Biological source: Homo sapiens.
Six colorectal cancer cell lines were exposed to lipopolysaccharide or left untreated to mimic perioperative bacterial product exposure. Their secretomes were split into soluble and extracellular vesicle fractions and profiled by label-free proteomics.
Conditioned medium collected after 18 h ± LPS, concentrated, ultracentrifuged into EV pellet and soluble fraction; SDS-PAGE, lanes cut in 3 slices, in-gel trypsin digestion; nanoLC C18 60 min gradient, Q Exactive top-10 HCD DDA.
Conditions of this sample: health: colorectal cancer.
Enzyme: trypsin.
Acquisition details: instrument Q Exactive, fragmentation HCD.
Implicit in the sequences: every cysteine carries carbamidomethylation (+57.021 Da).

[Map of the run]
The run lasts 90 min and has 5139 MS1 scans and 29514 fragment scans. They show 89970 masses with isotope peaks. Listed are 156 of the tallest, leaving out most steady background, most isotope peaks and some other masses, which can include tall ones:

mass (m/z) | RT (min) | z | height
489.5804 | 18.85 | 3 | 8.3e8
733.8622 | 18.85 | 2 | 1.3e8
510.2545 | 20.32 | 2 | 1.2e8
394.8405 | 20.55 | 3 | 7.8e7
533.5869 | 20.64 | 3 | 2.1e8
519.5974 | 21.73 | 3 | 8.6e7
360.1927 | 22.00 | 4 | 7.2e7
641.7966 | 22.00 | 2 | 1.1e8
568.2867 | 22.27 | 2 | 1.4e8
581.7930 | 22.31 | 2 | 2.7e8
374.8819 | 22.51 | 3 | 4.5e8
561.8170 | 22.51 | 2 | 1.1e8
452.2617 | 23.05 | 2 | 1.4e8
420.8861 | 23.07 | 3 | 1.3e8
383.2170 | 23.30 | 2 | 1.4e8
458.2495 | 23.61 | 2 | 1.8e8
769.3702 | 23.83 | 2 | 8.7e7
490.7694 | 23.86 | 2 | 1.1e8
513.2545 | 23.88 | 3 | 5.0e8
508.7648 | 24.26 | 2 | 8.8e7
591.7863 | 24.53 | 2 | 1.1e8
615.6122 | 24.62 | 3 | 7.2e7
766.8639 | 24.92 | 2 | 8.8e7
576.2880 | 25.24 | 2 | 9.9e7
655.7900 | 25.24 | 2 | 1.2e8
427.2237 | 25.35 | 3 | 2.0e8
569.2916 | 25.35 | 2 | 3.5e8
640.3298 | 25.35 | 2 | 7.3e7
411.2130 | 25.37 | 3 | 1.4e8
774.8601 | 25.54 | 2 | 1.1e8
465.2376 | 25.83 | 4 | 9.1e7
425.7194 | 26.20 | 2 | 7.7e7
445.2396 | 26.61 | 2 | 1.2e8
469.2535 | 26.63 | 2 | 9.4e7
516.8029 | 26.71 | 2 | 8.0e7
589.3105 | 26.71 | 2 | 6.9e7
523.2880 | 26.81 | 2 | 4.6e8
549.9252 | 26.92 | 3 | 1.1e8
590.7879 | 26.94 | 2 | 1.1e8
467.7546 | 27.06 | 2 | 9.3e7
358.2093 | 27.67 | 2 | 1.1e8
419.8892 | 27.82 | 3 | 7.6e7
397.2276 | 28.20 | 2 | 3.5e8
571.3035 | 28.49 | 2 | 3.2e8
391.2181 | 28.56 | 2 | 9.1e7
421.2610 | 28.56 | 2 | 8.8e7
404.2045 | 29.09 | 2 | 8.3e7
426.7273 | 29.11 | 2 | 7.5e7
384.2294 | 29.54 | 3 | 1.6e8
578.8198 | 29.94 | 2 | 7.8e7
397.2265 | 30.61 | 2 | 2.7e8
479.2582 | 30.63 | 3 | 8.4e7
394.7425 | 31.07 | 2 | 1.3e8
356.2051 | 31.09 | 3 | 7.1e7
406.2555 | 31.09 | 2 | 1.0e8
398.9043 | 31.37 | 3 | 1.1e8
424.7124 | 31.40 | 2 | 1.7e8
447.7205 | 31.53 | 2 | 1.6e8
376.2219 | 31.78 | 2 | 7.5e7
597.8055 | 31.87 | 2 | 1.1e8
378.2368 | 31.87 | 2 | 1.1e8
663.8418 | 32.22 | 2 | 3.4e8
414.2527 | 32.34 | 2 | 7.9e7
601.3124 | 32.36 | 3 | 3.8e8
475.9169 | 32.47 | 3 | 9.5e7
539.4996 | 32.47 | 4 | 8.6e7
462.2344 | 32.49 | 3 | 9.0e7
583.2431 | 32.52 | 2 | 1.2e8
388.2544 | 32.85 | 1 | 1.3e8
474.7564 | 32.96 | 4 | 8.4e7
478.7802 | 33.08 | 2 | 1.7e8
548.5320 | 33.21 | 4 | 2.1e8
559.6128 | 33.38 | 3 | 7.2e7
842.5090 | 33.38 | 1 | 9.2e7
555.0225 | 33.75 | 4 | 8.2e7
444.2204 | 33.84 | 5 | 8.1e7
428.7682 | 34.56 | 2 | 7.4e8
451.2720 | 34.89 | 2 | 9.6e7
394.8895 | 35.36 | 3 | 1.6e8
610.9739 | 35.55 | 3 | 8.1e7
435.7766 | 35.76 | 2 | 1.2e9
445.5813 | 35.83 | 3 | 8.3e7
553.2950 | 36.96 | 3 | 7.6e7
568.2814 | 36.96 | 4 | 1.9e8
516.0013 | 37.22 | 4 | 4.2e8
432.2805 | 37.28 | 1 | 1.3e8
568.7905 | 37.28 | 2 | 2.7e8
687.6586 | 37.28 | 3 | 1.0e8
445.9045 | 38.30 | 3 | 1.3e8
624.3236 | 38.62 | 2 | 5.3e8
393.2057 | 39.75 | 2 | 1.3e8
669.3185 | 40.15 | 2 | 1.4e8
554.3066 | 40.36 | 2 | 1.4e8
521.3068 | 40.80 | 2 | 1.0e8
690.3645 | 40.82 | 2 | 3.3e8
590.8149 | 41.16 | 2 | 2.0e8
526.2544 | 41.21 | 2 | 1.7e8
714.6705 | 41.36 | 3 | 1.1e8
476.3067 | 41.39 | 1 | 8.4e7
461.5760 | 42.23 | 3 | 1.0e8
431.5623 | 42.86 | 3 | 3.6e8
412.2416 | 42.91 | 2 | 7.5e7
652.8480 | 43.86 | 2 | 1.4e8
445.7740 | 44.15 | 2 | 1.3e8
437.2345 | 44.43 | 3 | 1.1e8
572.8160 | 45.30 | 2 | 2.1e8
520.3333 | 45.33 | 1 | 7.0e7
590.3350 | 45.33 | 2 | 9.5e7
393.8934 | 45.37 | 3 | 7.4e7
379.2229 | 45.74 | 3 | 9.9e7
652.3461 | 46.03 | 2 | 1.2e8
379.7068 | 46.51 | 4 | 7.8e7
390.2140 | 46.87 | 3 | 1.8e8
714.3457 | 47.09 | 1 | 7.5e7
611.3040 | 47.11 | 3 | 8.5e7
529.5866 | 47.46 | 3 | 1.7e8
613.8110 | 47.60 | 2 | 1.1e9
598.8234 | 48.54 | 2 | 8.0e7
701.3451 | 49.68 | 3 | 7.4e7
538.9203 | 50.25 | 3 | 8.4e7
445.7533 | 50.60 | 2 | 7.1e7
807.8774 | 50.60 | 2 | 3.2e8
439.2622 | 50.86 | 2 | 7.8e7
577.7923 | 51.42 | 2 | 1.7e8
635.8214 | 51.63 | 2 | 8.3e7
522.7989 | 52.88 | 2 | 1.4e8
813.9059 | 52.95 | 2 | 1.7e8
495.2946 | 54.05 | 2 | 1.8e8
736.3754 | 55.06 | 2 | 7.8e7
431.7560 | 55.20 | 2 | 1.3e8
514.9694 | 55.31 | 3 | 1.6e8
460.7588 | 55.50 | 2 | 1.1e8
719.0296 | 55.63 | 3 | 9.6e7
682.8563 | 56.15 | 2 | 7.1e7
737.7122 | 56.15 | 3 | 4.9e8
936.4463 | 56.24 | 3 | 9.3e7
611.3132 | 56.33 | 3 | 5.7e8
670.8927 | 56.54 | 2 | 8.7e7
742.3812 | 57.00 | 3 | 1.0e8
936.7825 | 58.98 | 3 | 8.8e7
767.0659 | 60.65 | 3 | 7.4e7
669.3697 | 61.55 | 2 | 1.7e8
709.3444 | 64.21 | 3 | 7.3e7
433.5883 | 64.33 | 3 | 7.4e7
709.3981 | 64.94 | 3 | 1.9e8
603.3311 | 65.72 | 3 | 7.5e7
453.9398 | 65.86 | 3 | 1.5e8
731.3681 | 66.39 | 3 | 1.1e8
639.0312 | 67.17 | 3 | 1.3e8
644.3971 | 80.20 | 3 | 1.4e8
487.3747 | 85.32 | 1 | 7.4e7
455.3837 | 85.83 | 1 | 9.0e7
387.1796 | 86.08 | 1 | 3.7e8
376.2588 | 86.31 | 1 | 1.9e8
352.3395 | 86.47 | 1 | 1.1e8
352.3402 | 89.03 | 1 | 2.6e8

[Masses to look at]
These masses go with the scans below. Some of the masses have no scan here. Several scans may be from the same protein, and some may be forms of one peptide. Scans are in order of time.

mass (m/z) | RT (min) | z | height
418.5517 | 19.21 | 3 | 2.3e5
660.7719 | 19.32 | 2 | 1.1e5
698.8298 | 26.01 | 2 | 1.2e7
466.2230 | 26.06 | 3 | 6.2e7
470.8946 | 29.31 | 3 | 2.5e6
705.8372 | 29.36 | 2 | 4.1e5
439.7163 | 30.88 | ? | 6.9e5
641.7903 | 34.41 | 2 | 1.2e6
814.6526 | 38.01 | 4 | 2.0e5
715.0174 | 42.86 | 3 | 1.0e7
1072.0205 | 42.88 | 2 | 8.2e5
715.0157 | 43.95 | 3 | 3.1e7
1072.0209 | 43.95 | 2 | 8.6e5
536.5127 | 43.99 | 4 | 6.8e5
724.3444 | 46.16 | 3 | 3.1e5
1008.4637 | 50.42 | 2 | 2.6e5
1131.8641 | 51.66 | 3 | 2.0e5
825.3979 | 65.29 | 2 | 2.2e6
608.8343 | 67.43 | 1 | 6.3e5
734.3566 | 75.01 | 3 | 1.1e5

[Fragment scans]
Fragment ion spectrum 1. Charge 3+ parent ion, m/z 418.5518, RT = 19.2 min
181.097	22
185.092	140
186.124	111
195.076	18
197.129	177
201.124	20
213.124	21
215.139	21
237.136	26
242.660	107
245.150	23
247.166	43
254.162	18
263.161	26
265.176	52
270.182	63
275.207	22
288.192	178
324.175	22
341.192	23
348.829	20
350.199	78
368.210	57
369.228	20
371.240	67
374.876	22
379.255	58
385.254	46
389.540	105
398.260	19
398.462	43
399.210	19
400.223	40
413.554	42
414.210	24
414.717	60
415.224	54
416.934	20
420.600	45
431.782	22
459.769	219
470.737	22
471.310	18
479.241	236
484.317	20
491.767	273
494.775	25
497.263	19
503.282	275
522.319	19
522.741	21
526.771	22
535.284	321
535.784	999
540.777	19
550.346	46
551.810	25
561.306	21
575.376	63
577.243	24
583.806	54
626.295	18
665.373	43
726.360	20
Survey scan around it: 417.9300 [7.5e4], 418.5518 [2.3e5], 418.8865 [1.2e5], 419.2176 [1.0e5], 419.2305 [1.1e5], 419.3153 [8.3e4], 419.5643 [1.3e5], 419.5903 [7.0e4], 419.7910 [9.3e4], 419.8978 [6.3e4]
Plausible peptides: {"SPSPRPNM(ox)PVR": 0.70, "SPSPRSRSHSR": 0.20}
Another sequence also explains some of the peaks.
Assigned peaks under the best match: 371.240 -> y3, 186.124 -> y3^2, 491.767 -> y8^2, 535.284 -> y9^2, 583.806 -> y10^2, 389.540 -> y10^3, 185.092 -> b2, 665.373 -> y6-CH4SO, 459.769 -> y8-CH4SO^2, 503.282 -> y9-CH4SO^2, 526.771 -> y9-NH3^2, 551.810 -> y10-CH4SO^2, 341.192 -> internal SPR

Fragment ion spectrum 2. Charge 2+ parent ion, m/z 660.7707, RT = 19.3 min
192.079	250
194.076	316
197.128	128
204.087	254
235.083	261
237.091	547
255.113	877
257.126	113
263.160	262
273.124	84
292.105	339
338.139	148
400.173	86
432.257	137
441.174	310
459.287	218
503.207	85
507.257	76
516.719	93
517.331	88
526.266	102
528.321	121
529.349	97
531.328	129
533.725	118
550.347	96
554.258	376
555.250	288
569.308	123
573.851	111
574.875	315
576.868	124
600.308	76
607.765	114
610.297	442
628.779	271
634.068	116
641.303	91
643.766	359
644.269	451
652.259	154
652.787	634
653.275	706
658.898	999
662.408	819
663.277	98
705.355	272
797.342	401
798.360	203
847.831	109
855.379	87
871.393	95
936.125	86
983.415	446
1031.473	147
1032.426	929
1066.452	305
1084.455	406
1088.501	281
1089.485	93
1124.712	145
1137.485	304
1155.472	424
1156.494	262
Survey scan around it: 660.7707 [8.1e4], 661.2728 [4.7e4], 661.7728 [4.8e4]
Plausible peptides: {"SSEHINEGETAM(ox)": 0.99}
Assigned peaks: 237.091 -> y2, 338.139 -> y3, 441.174 -> b4, 554.258 -> b5, 797.342 -> b7, 983.415 -> b9, 1084.455 -> b10, 1066.452 -> b10-H2O, 533.725 -> b10-H2O^2, 1137.485 -> b11-H2O, 526.266 -> a5, 628.779 -> parent-CH4SO^2, 652.259 -> parent-NH3^2

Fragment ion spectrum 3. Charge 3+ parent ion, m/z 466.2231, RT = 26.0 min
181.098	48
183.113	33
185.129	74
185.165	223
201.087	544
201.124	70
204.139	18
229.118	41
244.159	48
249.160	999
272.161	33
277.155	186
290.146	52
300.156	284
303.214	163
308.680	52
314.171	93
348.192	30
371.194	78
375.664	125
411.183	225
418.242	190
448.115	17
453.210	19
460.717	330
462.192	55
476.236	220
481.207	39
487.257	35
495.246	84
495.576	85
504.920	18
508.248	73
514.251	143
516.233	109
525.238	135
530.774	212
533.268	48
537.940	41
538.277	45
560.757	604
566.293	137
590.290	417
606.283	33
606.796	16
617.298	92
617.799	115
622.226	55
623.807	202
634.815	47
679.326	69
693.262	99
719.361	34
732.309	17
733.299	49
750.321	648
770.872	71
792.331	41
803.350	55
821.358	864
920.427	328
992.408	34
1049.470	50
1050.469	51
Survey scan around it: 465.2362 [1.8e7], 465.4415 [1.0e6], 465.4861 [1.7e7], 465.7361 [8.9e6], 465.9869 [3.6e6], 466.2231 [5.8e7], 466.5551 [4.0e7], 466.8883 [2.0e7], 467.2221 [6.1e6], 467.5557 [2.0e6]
Plausible peptides: {"YLAEVACGDDRK": 0.99}
Assigned peaks: 303.214 -> y2, 418.242 -> y3, 533.268 -> y4, 590.290 -> y5, 750.321 -> y6, 375.664 -> y6^2, 821.358 -> y7, 411.183 -> y7^2, 920.427 -> y8, 460.717 -> y8^2, 1049.470 -> y9, 525.238 -> y9^2, 560.757 -> y10^2, 617.298 -> y11^2, 277.155 -> b2, 348.192 -> b3, 732.309 -> y6-H2O, 733.299 -> y6-NH3, 803.350 -> y7-H2O, 249.160 -> a2, 185.129 -> internal LA, 201.087 -> internal AE, 201.124 -> internal EV-CO, 229.118 -> internal EV, 300.156 -> internal AEV, 314.171 -> internal LAE, 371.194 -> internal AEVA, 448.115 -> internal CGDD, 617.799 -> y11^2 iso1, 1050.469 -> y9 iso1

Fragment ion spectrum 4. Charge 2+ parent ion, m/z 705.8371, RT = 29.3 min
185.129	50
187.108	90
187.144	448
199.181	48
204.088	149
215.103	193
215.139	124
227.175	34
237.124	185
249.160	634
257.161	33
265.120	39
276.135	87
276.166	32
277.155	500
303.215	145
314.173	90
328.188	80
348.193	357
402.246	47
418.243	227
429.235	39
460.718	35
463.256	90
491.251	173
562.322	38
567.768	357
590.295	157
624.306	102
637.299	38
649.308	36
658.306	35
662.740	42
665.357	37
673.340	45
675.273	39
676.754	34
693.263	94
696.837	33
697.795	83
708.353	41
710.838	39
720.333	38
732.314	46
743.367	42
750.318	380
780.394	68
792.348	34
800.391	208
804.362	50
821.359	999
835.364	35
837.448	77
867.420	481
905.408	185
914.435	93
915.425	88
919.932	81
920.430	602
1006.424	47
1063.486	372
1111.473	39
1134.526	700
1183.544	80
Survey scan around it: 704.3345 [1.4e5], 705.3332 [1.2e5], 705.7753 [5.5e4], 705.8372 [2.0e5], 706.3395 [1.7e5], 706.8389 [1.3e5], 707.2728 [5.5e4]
Compared with scan 3, this peptide measures about 14.01 Da heavier. The peaks in common include that scan's b3, y2, y3, y5, y6, y7, y8 and y8^2. Shifted by that mass, divided by the ion's charge: that scan's y9 to 1063.486, y10^2 to 567.768, y11^2 to 624.306.
Plausible peptides: {"YLAE(me)VACGDDRK": 0.90}
Assigned peaks: 303.215 -> y2, 418.243 -> y3, 590.295 -> y5, 750.318 -> y6, 821.359 -> y7, 920.430 -> y8, 460.718 -> y8^2, 1063.486 -> y9, 1134.526 -> y10, 567.768 -> y10^2, 624.306 -> y11^2, 277.155 -> b2, 348.193 -> b3, 491.251 -> b4, 732.314 -> y6-H2O, 249.160 -> a2, 463.256 -> a4, 696.837 -> parent-H2O^2, 185.129 -> internal LA, 187.108 -> internal AE(me)-CO, 215.103 -> internal AE(me), 314.173 -> internal AE(me)V, 328.188 -> internal LAE(me)

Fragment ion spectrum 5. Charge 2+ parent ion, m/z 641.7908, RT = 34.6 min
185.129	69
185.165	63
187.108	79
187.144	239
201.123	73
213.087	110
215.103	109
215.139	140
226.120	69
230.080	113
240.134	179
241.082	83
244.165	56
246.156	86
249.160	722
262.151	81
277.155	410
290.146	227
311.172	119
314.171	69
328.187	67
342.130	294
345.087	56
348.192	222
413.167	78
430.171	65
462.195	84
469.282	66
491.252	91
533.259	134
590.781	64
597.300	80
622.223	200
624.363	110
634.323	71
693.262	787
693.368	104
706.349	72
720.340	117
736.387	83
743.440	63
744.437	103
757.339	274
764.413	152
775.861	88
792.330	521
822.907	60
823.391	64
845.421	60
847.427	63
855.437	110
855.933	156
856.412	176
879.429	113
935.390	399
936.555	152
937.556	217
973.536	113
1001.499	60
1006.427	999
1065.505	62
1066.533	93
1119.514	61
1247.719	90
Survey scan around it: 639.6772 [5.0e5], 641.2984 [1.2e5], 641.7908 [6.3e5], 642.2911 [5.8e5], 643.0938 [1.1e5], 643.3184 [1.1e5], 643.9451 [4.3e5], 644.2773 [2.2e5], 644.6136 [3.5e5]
Relative to scan 4, this peptide measures about 128.09 Da lighter. Recurring here: scan 4's b2, b3 and b4. Moved by the same mass: that scan's y3 to 290.146 (y2 here), y5 to 462.195 (y4 here), y6 to 622.223 (y5 here), y7 to 693.262 (y6 here), y8 to 792.330 (y7 here).
Plausible peptides: {"YLAE(me)VACGDDR": 0.90}
Assigned peaks: 290.146 -> y2, 462.195 -> y4, 622.223 -> y5, 693.262 -> y6, 792.330 -> y7, 935.390 -> y8, 1006.427 -> y9, 1119.514 -> y10, 277.155 -> b2, 348.192 -> b3, 491.252 -> b4, 249.160 -> a2, 185.129 -> internal LA, 187.108 -> internal AE(me)-CO, 215.103 -> internal AE(me), 314.171 -> internal AE(me)V, 328.187 -> internal LAE(me)

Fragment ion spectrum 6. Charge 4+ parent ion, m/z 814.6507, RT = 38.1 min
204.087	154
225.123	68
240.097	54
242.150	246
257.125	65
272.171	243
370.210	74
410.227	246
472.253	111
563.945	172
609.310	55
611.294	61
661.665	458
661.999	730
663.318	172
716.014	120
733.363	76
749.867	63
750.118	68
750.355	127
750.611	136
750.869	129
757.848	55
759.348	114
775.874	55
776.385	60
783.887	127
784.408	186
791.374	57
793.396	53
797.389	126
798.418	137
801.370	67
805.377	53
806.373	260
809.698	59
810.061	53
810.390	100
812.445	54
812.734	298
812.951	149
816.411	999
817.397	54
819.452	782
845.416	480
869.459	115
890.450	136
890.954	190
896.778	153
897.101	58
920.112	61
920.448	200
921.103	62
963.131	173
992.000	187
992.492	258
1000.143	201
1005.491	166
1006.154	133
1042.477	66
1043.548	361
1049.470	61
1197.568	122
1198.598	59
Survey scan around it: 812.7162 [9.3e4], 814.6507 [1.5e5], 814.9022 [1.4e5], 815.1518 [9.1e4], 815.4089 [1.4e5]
Plausible peptides: {"LQQQASGRPPM(ox)DLQPQSSDEQVPLHEAPR": 0.90}
Assigned peaks: 272.171 -> y2, 472.253 -> y4, 609.310 -> y5, 819.452 -> y7, 410.227 -> y7^2, 845.416 -> y15^2, 563.945 -> y15^3, 920.112 -> y25^3, 1005.491 -> y27^3, 242.150 -> b2, 370.210 -> b3, 869.459 -> b8, 663.318 -> b12^2, 783.887 -> b14^2, 225.123 -> b2-NH3, 810.390 -> parent-NH3^4

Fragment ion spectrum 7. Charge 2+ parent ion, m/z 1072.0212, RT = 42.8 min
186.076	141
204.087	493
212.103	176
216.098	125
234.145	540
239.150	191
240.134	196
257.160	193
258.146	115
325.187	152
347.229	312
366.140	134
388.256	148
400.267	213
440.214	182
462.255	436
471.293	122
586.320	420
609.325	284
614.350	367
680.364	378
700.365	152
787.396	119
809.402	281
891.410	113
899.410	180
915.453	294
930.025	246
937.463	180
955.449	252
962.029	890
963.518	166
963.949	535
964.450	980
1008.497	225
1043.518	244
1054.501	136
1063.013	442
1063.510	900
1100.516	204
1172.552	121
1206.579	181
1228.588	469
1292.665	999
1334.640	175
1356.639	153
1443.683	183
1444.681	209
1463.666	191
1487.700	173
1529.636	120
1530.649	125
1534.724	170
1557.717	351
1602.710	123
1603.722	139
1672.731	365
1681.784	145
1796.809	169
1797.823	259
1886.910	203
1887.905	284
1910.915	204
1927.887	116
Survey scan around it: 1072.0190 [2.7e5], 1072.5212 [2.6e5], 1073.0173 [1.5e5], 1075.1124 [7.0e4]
Plausible peptides: {"KQTIDNSQGAYQEAFDISK": 0.99}
Assigned peaks: 234.145 -> y2, 347.229 -> y3, 462.255 -> y4, 609.325 -> y5, 680.364 -> y6, 809.402 -> y7, 937.463 -> y8, 1100.516 -> y9, 1228.588 -> y11, 1356.639 -> y12, 1443.683 -> y13, 1557.717 -> y14, 1672.731 -> y15, 257.160 -> b2, 471.293 -> b4, 586.320 -> b5, 700.365 -> b6, 787.396 -> b7, 915.453 -> b8, 1043.518 -> b10, 1206.579 -> b11, 1334.640 -> b12, 1463.666 -> b13, 1534.724 -> b14, 1681.784 -> b15, 1796.809 -> b16, 955.449 -> b17^2, 239.150 -> b2-H2O, 240.134 -> b2-NH3, 1063.013 -> parent-H2O^2, 1063.510 -> parent-NH3^2, 216.098 -> internal SQ, 1444.681 -> y13 iso1, 1797.823 -> b16 iso1

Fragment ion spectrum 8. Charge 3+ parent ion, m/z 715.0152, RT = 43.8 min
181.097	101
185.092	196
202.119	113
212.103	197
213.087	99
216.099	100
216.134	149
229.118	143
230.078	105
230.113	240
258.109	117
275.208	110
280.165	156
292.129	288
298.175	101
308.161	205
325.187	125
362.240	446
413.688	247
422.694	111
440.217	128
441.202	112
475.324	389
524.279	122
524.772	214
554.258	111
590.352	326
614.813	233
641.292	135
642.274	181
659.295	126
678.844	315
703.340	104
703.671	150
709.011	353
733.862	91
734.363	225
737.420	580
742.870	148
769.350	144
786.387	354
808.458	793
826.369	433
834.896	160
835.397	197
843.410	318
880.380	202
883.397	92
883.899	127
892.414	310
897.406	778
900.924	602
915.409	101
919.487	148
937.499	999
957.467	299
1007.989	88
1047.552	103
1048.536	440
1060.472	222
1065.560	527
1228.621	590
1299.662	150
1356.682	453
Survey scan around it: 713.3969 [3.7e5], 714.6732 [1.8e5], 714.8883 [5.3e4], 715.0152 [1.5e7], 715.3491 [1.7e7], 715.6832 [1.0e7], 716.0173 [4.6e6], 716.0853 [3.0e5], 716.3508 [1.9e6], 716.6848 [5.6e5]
Plausible peptides: {"QTIDNSQGAYQEAFDISKK": 0.99}
Assigned peaks: 275.208 -> y2, 362.240 -> y3, 475.324 -> y4, 590.352 -> y5, 737.420 -> y6, 808.458 -> y7, 937.499 -> y8, 1065.560 -> y9, 1228.621 -> y10, 614.813 -> y10^2, 1299.662 -> y11, 1356.682 -> y12, 678.844 -> y12^2, 742.870 -> y13^2, 786.387 -> y14^2, 843.410 -> y15^2, 900.924 -> y16^2, 957.467 -> y17^2, 1007.989 -> y18^2, 230.113 -> b2, 659.295 -> b6, 915.409 -> b9, 919.487 -> y8-H2O, 1047.552 -> y9-H2O, 1048.536 -> y9-NH3, 524.279 -> y9-H2O^2, 524.772 -> y9-NH3^2, 733.862 -> y13-H2O^2, 734.363 -> y13-NH3^2, 834.896 -> y15-NH3^2, 892.414 -> y16-NH3^2, 212.103 -> b2-H2O, 213.087 -> b2-NH3, 325.187 -> b3-H2O, 440.217 -> b4-H2O, 441.202 -> b4-NH3, 554.258 -> b5-H2O, 641.292 -> b6-H2O, 642.274 -> b6-NH3, 769.350 -> b7-H2O, 826.369 -> b8-H2O, 897.406 -> b9-H2O, 1060.472 -> b10-H2O, 202.119 -> a2, 709.011 -> parent-H2O^3, 216.099 -> internal SQ, 216.134 -> internal SK, 229.118 -> internal ID, 230.078 -> internal DN, 258.109 -> internal QE, 292.129 -> internal YQ, 835.397 -> y15-NH3^2 iso1

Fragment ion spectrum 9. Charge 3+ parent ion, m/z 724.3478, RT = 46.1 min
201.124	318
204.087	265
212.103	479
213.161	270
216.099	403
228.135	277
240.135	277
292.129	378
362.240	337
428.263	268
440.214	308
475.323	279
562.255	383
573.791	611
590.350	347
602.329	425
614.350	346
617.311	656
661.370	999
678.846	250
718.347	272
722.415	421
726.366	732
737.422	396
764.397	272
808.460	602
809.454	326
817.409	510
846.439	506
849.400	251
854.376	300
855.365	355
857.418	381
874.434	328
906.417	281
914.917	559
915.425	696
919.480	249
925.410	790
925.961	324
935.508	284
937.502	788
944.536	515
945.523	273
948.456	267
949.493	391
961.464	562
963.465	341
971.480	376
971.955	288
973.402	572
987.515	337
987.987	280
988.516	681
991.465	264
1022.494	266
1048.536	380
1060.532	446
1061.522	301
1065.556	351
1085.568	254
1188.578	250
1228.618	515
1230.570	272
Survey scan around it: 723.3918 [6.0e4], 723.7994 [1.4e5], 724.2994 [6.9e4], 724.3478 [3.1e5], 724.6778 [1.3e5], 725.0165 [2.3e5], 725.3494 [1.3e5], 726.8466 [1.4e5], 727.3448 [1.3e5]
Compared with scan 8, the neutral mass is about 28.00 Da heavier. Recurring here: scan 8's y4, y5, y6, y7, y8, y9, y10 and y12^2. Moved by the same mass, divided by the ion's charge: scan 8's y15^2 to 857.418, y16^2 to 914.917, y17^2 to 971.480.
Plausible peptides: {"QTIDNS(fo)QGAYQEAFDISKK": 0.85, "another sequence or form": 0.15}
Assigned peaks: 362.240 -> y3, 475.323 -> y4, 590.350 -> y5, 737.422 -> y6, 808.460 -> y7, 937.502 -> y8, 1065.556 -> y9, 1228.618 -> y10, 678.846 -> y12^2, 857.418 -> y15^2, 914.917 -> y16^2, 971.480 -> y17^2, 919.480 -> y8-H2O, 1048.536 -> y9-NH3, 906.417 -> y16-NH3^2, 212.103 -> b2-H2O, 440.214 -> b4-H2O, 854.376 -> b8-H2O, 855.365 -> b8-NH3, 925.410 -> b9-H2O, 718.347 -> parent-H2O^3, 292.129 -> internal GAY, 915.425 -> y16^2 iso1

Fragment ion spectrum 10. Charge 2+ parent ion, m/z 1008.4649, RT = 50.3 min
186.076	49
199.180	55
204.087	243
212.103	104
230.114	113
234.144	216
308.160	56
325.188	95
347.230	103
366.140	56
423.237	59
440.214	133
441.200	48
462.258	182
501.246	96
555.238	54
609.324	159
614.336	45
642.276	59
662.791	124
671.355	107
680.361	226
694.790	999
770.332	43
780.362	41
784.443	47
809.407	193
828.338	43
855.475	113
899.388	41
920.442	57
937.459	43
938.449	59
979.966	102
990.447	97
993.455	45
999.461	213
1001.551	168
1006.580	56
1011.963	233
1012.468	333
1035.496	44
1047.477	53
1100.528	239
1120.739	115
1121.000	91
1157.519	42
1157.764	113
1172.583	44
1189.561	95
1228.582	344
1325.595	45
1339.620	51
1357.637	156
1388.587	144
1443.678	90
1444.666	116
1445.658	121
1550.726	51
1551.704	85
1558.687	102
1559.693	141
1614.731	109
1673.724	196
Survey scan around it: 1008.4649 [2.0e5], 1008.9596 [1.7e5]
Against scan 7, this peptide measures about 127.11 Da lighter. Recurring here: scan 7's y3, y4, y5, y6, y7, y8, y9 and y11.
Plausible peptides: {"QTIDNSQ(deam)GAYQEAFDISK": 0.95}
Assigned peaks: 234.144 -> y2, 347.230 -> y3, 462.258 -> y4, 609.324 -> y5, 680.361 -> y6, 809.407 -> y7, 937.459 -> y8, 1100.528 -> y9, 1228.582 -> y11, 1357.637 -> y12, 1444.666 -> y13, 1558.687 -> y14, 1673.724 -> y15, 230.114 -> b2, 920.442 -> y8-NH3, 1339.620 -> y12-H2O, 212.103 -> b2-H2O, 325.188 -> b3-H2O, 440.214 -> b4-H2O, 441.200 -> b4-NH3, 555.238 -> b5-NH3, 642.276 -> b6-NH3, 770.332 -> b7-H2O, 828.338 -> b8-NH3, 899.388 -> b9-NH3, 999.461 -> parent-H2O^2, 1445.658 -> y13 iso1, 1559.693 -> y14 iso1

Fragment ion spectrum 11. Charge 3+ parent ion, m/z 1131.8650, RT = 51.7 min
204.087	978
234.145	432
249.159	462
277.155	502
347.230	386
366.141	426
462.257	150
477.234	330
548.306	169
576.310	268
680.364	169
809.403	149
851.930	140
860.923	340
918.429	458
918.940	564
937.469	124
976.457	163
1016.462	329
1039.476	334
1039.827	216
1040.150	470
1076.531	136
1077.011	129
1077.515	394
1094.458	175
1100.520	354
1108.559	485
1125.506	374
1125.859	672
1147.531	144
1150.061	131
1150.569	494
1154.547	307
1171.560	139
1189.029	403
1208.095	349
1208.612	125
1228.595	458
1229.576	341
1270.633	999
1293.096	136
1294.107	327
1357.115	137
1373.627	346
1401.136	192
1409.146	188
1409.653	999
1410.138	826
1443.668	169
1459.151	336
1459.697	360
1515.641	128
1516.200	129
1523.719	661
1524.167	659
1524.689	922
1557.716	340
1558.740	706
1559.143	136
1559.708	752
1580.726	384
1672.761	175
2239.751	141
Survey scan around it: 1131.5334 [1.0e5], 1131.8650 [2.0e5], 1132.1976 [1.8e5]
Plausible peptides: {"YLAEVACGDDRKQTIDNSQGAYQEAFDISK isolated at M+1": 0.45, "YLAEVACGDDRKQTIDN(deam)SQGAYQEAFDISK": 0.20, "YLAEVACGDDRKQ(deam)TIDNSQGAYQEAFDISK": 0.15, "YLAEVACGDDRKQTIDNSQ(deam)GAYQEAFDISK": 0.05, "another sequence or form": 0.15}
Assigned peaks under the best match: 234.145 -> y2, 347.230 -> y3, 462.257 -> y4, 680.364 -> y6, 809.403 -> y7, 937.469 -> y8, 1100.520 -> y9, 1171.560 -> y10, 1228.595 -> y11, 1443.668 -> y13, 1557.716 -> y14, 1672.761 -> y15, 1150.061 -> y20^2, 1373.627 -> y24^2, 1409.146 -> y25^2, 1558.740 -> y28^2, 1039.476 -> y28^3, 277.155 -> b2, 477.234 -> b4, 576.310 -> b5, 1094.458 -> b10, 860.923 -> b15^2, 918.429 -> b16^2, 1357.115 -> b24^2, 1154.547 -> y10-NH3, 851.930 -> b15-H2O^2, 249.159 -> a2, 548.306 -> a5, 1125.506 -> parent-H2O^3, 1125.859 -> parent-NH3^3, 1150.569 -> y20^2 iso1, 1409.653 -> y25^2 iso1

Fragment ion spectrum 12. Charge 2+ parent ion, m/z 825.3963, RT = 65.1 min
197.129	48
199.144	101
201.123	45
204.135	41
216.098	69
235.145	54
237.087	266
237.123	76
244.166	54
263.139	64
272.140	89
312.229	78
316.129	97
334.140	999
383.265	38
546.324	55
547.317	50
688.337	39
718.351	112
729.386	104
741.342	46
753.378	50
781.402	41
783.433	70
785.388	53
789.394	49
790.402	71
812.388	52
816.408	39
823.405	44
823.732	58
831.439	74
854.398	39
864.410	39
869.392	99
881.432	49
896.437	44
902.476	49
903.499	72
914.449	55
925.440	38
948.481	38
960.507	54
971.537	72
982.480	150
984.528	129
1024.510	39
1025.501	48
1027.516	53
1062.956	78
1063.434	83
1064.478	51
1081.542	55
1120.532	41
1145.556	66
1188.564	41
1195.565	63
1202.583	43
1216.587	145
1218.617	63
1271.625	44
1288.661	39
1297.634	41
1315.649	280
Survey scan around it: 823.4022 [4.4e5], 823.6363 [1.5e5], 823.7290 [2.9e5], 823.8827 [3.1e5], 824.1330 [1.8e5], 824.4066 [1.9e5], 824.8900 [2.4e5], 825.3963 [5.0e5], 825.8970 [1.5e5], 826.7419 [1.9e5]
Plausible peptides: {"(pyro)-QQLESVSNGWTVYR": 0.90}
Assigned peaks: 781.402 -> y6, 982.480 -> y8, 1081.542 -> y9, 1297.634 -> y11, 869.392 -> b8, 816.408 -> parent-H2O^2

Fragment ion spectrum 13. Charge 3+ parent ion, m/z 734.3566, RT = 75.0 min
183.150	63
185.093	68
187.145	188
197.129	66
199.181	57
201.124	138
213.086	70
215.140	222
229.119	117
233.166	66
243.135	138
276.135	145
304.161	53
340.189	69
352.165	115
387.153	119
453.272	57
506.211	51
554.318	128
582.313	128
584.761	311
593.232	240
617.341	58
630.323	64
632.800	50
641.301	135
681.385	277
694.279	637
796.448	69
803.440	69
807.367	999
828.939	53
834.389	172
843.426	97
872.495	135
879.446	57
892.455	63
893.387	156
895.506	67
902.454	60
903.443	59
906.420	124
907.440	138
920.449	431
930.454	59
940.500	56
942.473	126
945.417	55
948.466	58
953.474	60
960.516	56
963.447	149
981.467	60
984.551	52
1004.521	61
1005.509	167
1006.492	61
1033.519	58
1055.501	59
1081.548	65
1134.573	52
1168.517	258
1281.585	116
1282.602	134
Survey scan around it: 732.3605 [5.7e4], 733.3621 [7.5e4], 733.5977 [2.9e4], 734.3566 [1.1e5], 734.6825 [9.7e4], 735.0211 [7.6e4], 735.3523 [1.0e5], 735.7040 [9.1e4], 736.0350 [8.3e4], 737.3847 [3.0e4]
Plausible peptides: {"FQNCKDLFDLILTCEER": 0.90}
Assigned peaks: 304.161 -> y2, 593.232 -> y4, 694.279 -> y5, 807.367 -> y6, 920.449 -> y7, 1033.519 -> y8, 963.447 -> y15^2, 276.135 -> b2, 906.420 -> b7, 1168.517 -> b9, 584.761 -> b9^2, 1281.585 -> b10, 641.301 -> b10^2, 902.454 -> y7-H2O, 187.145 -> internal LT-CO, 197.129 -> internal LT-H2O, 201.124 -> internal DL-CO, 215.140 -> internal LT, 229.119 -> internal DL

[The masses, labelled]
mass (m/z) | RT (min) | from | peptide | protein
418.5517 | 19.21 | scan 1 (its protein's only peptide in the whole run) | SPSPRPNM(ox)PVR (uncertain) | YTHDC2, if the peptide is right (rests on one peptide)
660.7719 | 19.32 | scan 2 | SSEHINEGETAM(ox) | BSG
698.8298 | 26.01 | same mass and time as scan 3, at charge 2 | YLAEVACGDDRK | YWHAQ
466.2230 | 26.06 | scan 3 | YLAEVACGDDRK | YWHAQ
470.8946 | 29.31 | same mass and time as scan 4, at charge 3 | YLAE(me)VACGDDRK | YWHAQ
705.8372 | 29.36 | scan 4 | YLAE(me)VACGDDRK | YWHAQ
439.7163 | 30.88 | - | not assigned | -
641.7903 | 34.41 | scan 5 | YLAE(me)VACGDDR | YWHAQ
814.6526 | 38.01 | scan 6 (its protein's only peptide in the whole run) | LQQQASGRPPM(ox)DLQPQSSDEQVPLHEAPR | AP5S1 (rests on one peptide)
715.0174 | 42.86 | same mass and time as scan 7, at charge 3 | KQTIDNSQGAYQEAFDISK | YWHAQ
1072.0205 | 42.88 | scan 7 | KQTIDNSQGAYQEAFDISK | YWHAQ
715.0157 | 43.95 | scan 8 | QTIDNSQGAYQEAFDISKK | YWHAQ
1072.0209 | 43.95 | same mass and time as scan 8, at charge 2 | QTIDNSQGAYQEAFDISKK | YWHAQ
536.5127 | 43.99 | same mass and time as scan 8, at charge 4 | QTIDNSQGAYQEAFDISKK | YWHAQ
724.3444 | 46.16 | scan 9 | QTIDNS(fo)QGAYQEAFDISKK | YWHAQ
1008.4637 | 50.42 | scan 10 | QTIDNSQ(deam)GAYQEAFDISK | YWHAQ
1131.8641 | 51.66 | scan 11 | YLAEVACGDDRKQTIDNSQGAYQEAFDISK isolated at M+1 (modification uncertain) | YWHAQ
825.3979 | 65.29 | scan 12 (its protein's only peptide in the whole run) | (pyro)-QQLESVSNGWTVYR | INTS7 (rests on one peptide)
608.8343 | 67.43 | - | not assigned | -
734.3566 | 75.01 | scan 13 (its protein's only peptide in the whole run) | FQNCKDLFDLILTCEER | SSU72 (rests on one peptide)

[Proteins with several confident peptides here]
- Scans 3, 4, 5, 7, 8, 9, 10 and 11: 6 peptides of 14-3-3 protein theta (YWHAQ, P27348). These scans cover residues 128-158 of its 245 residues.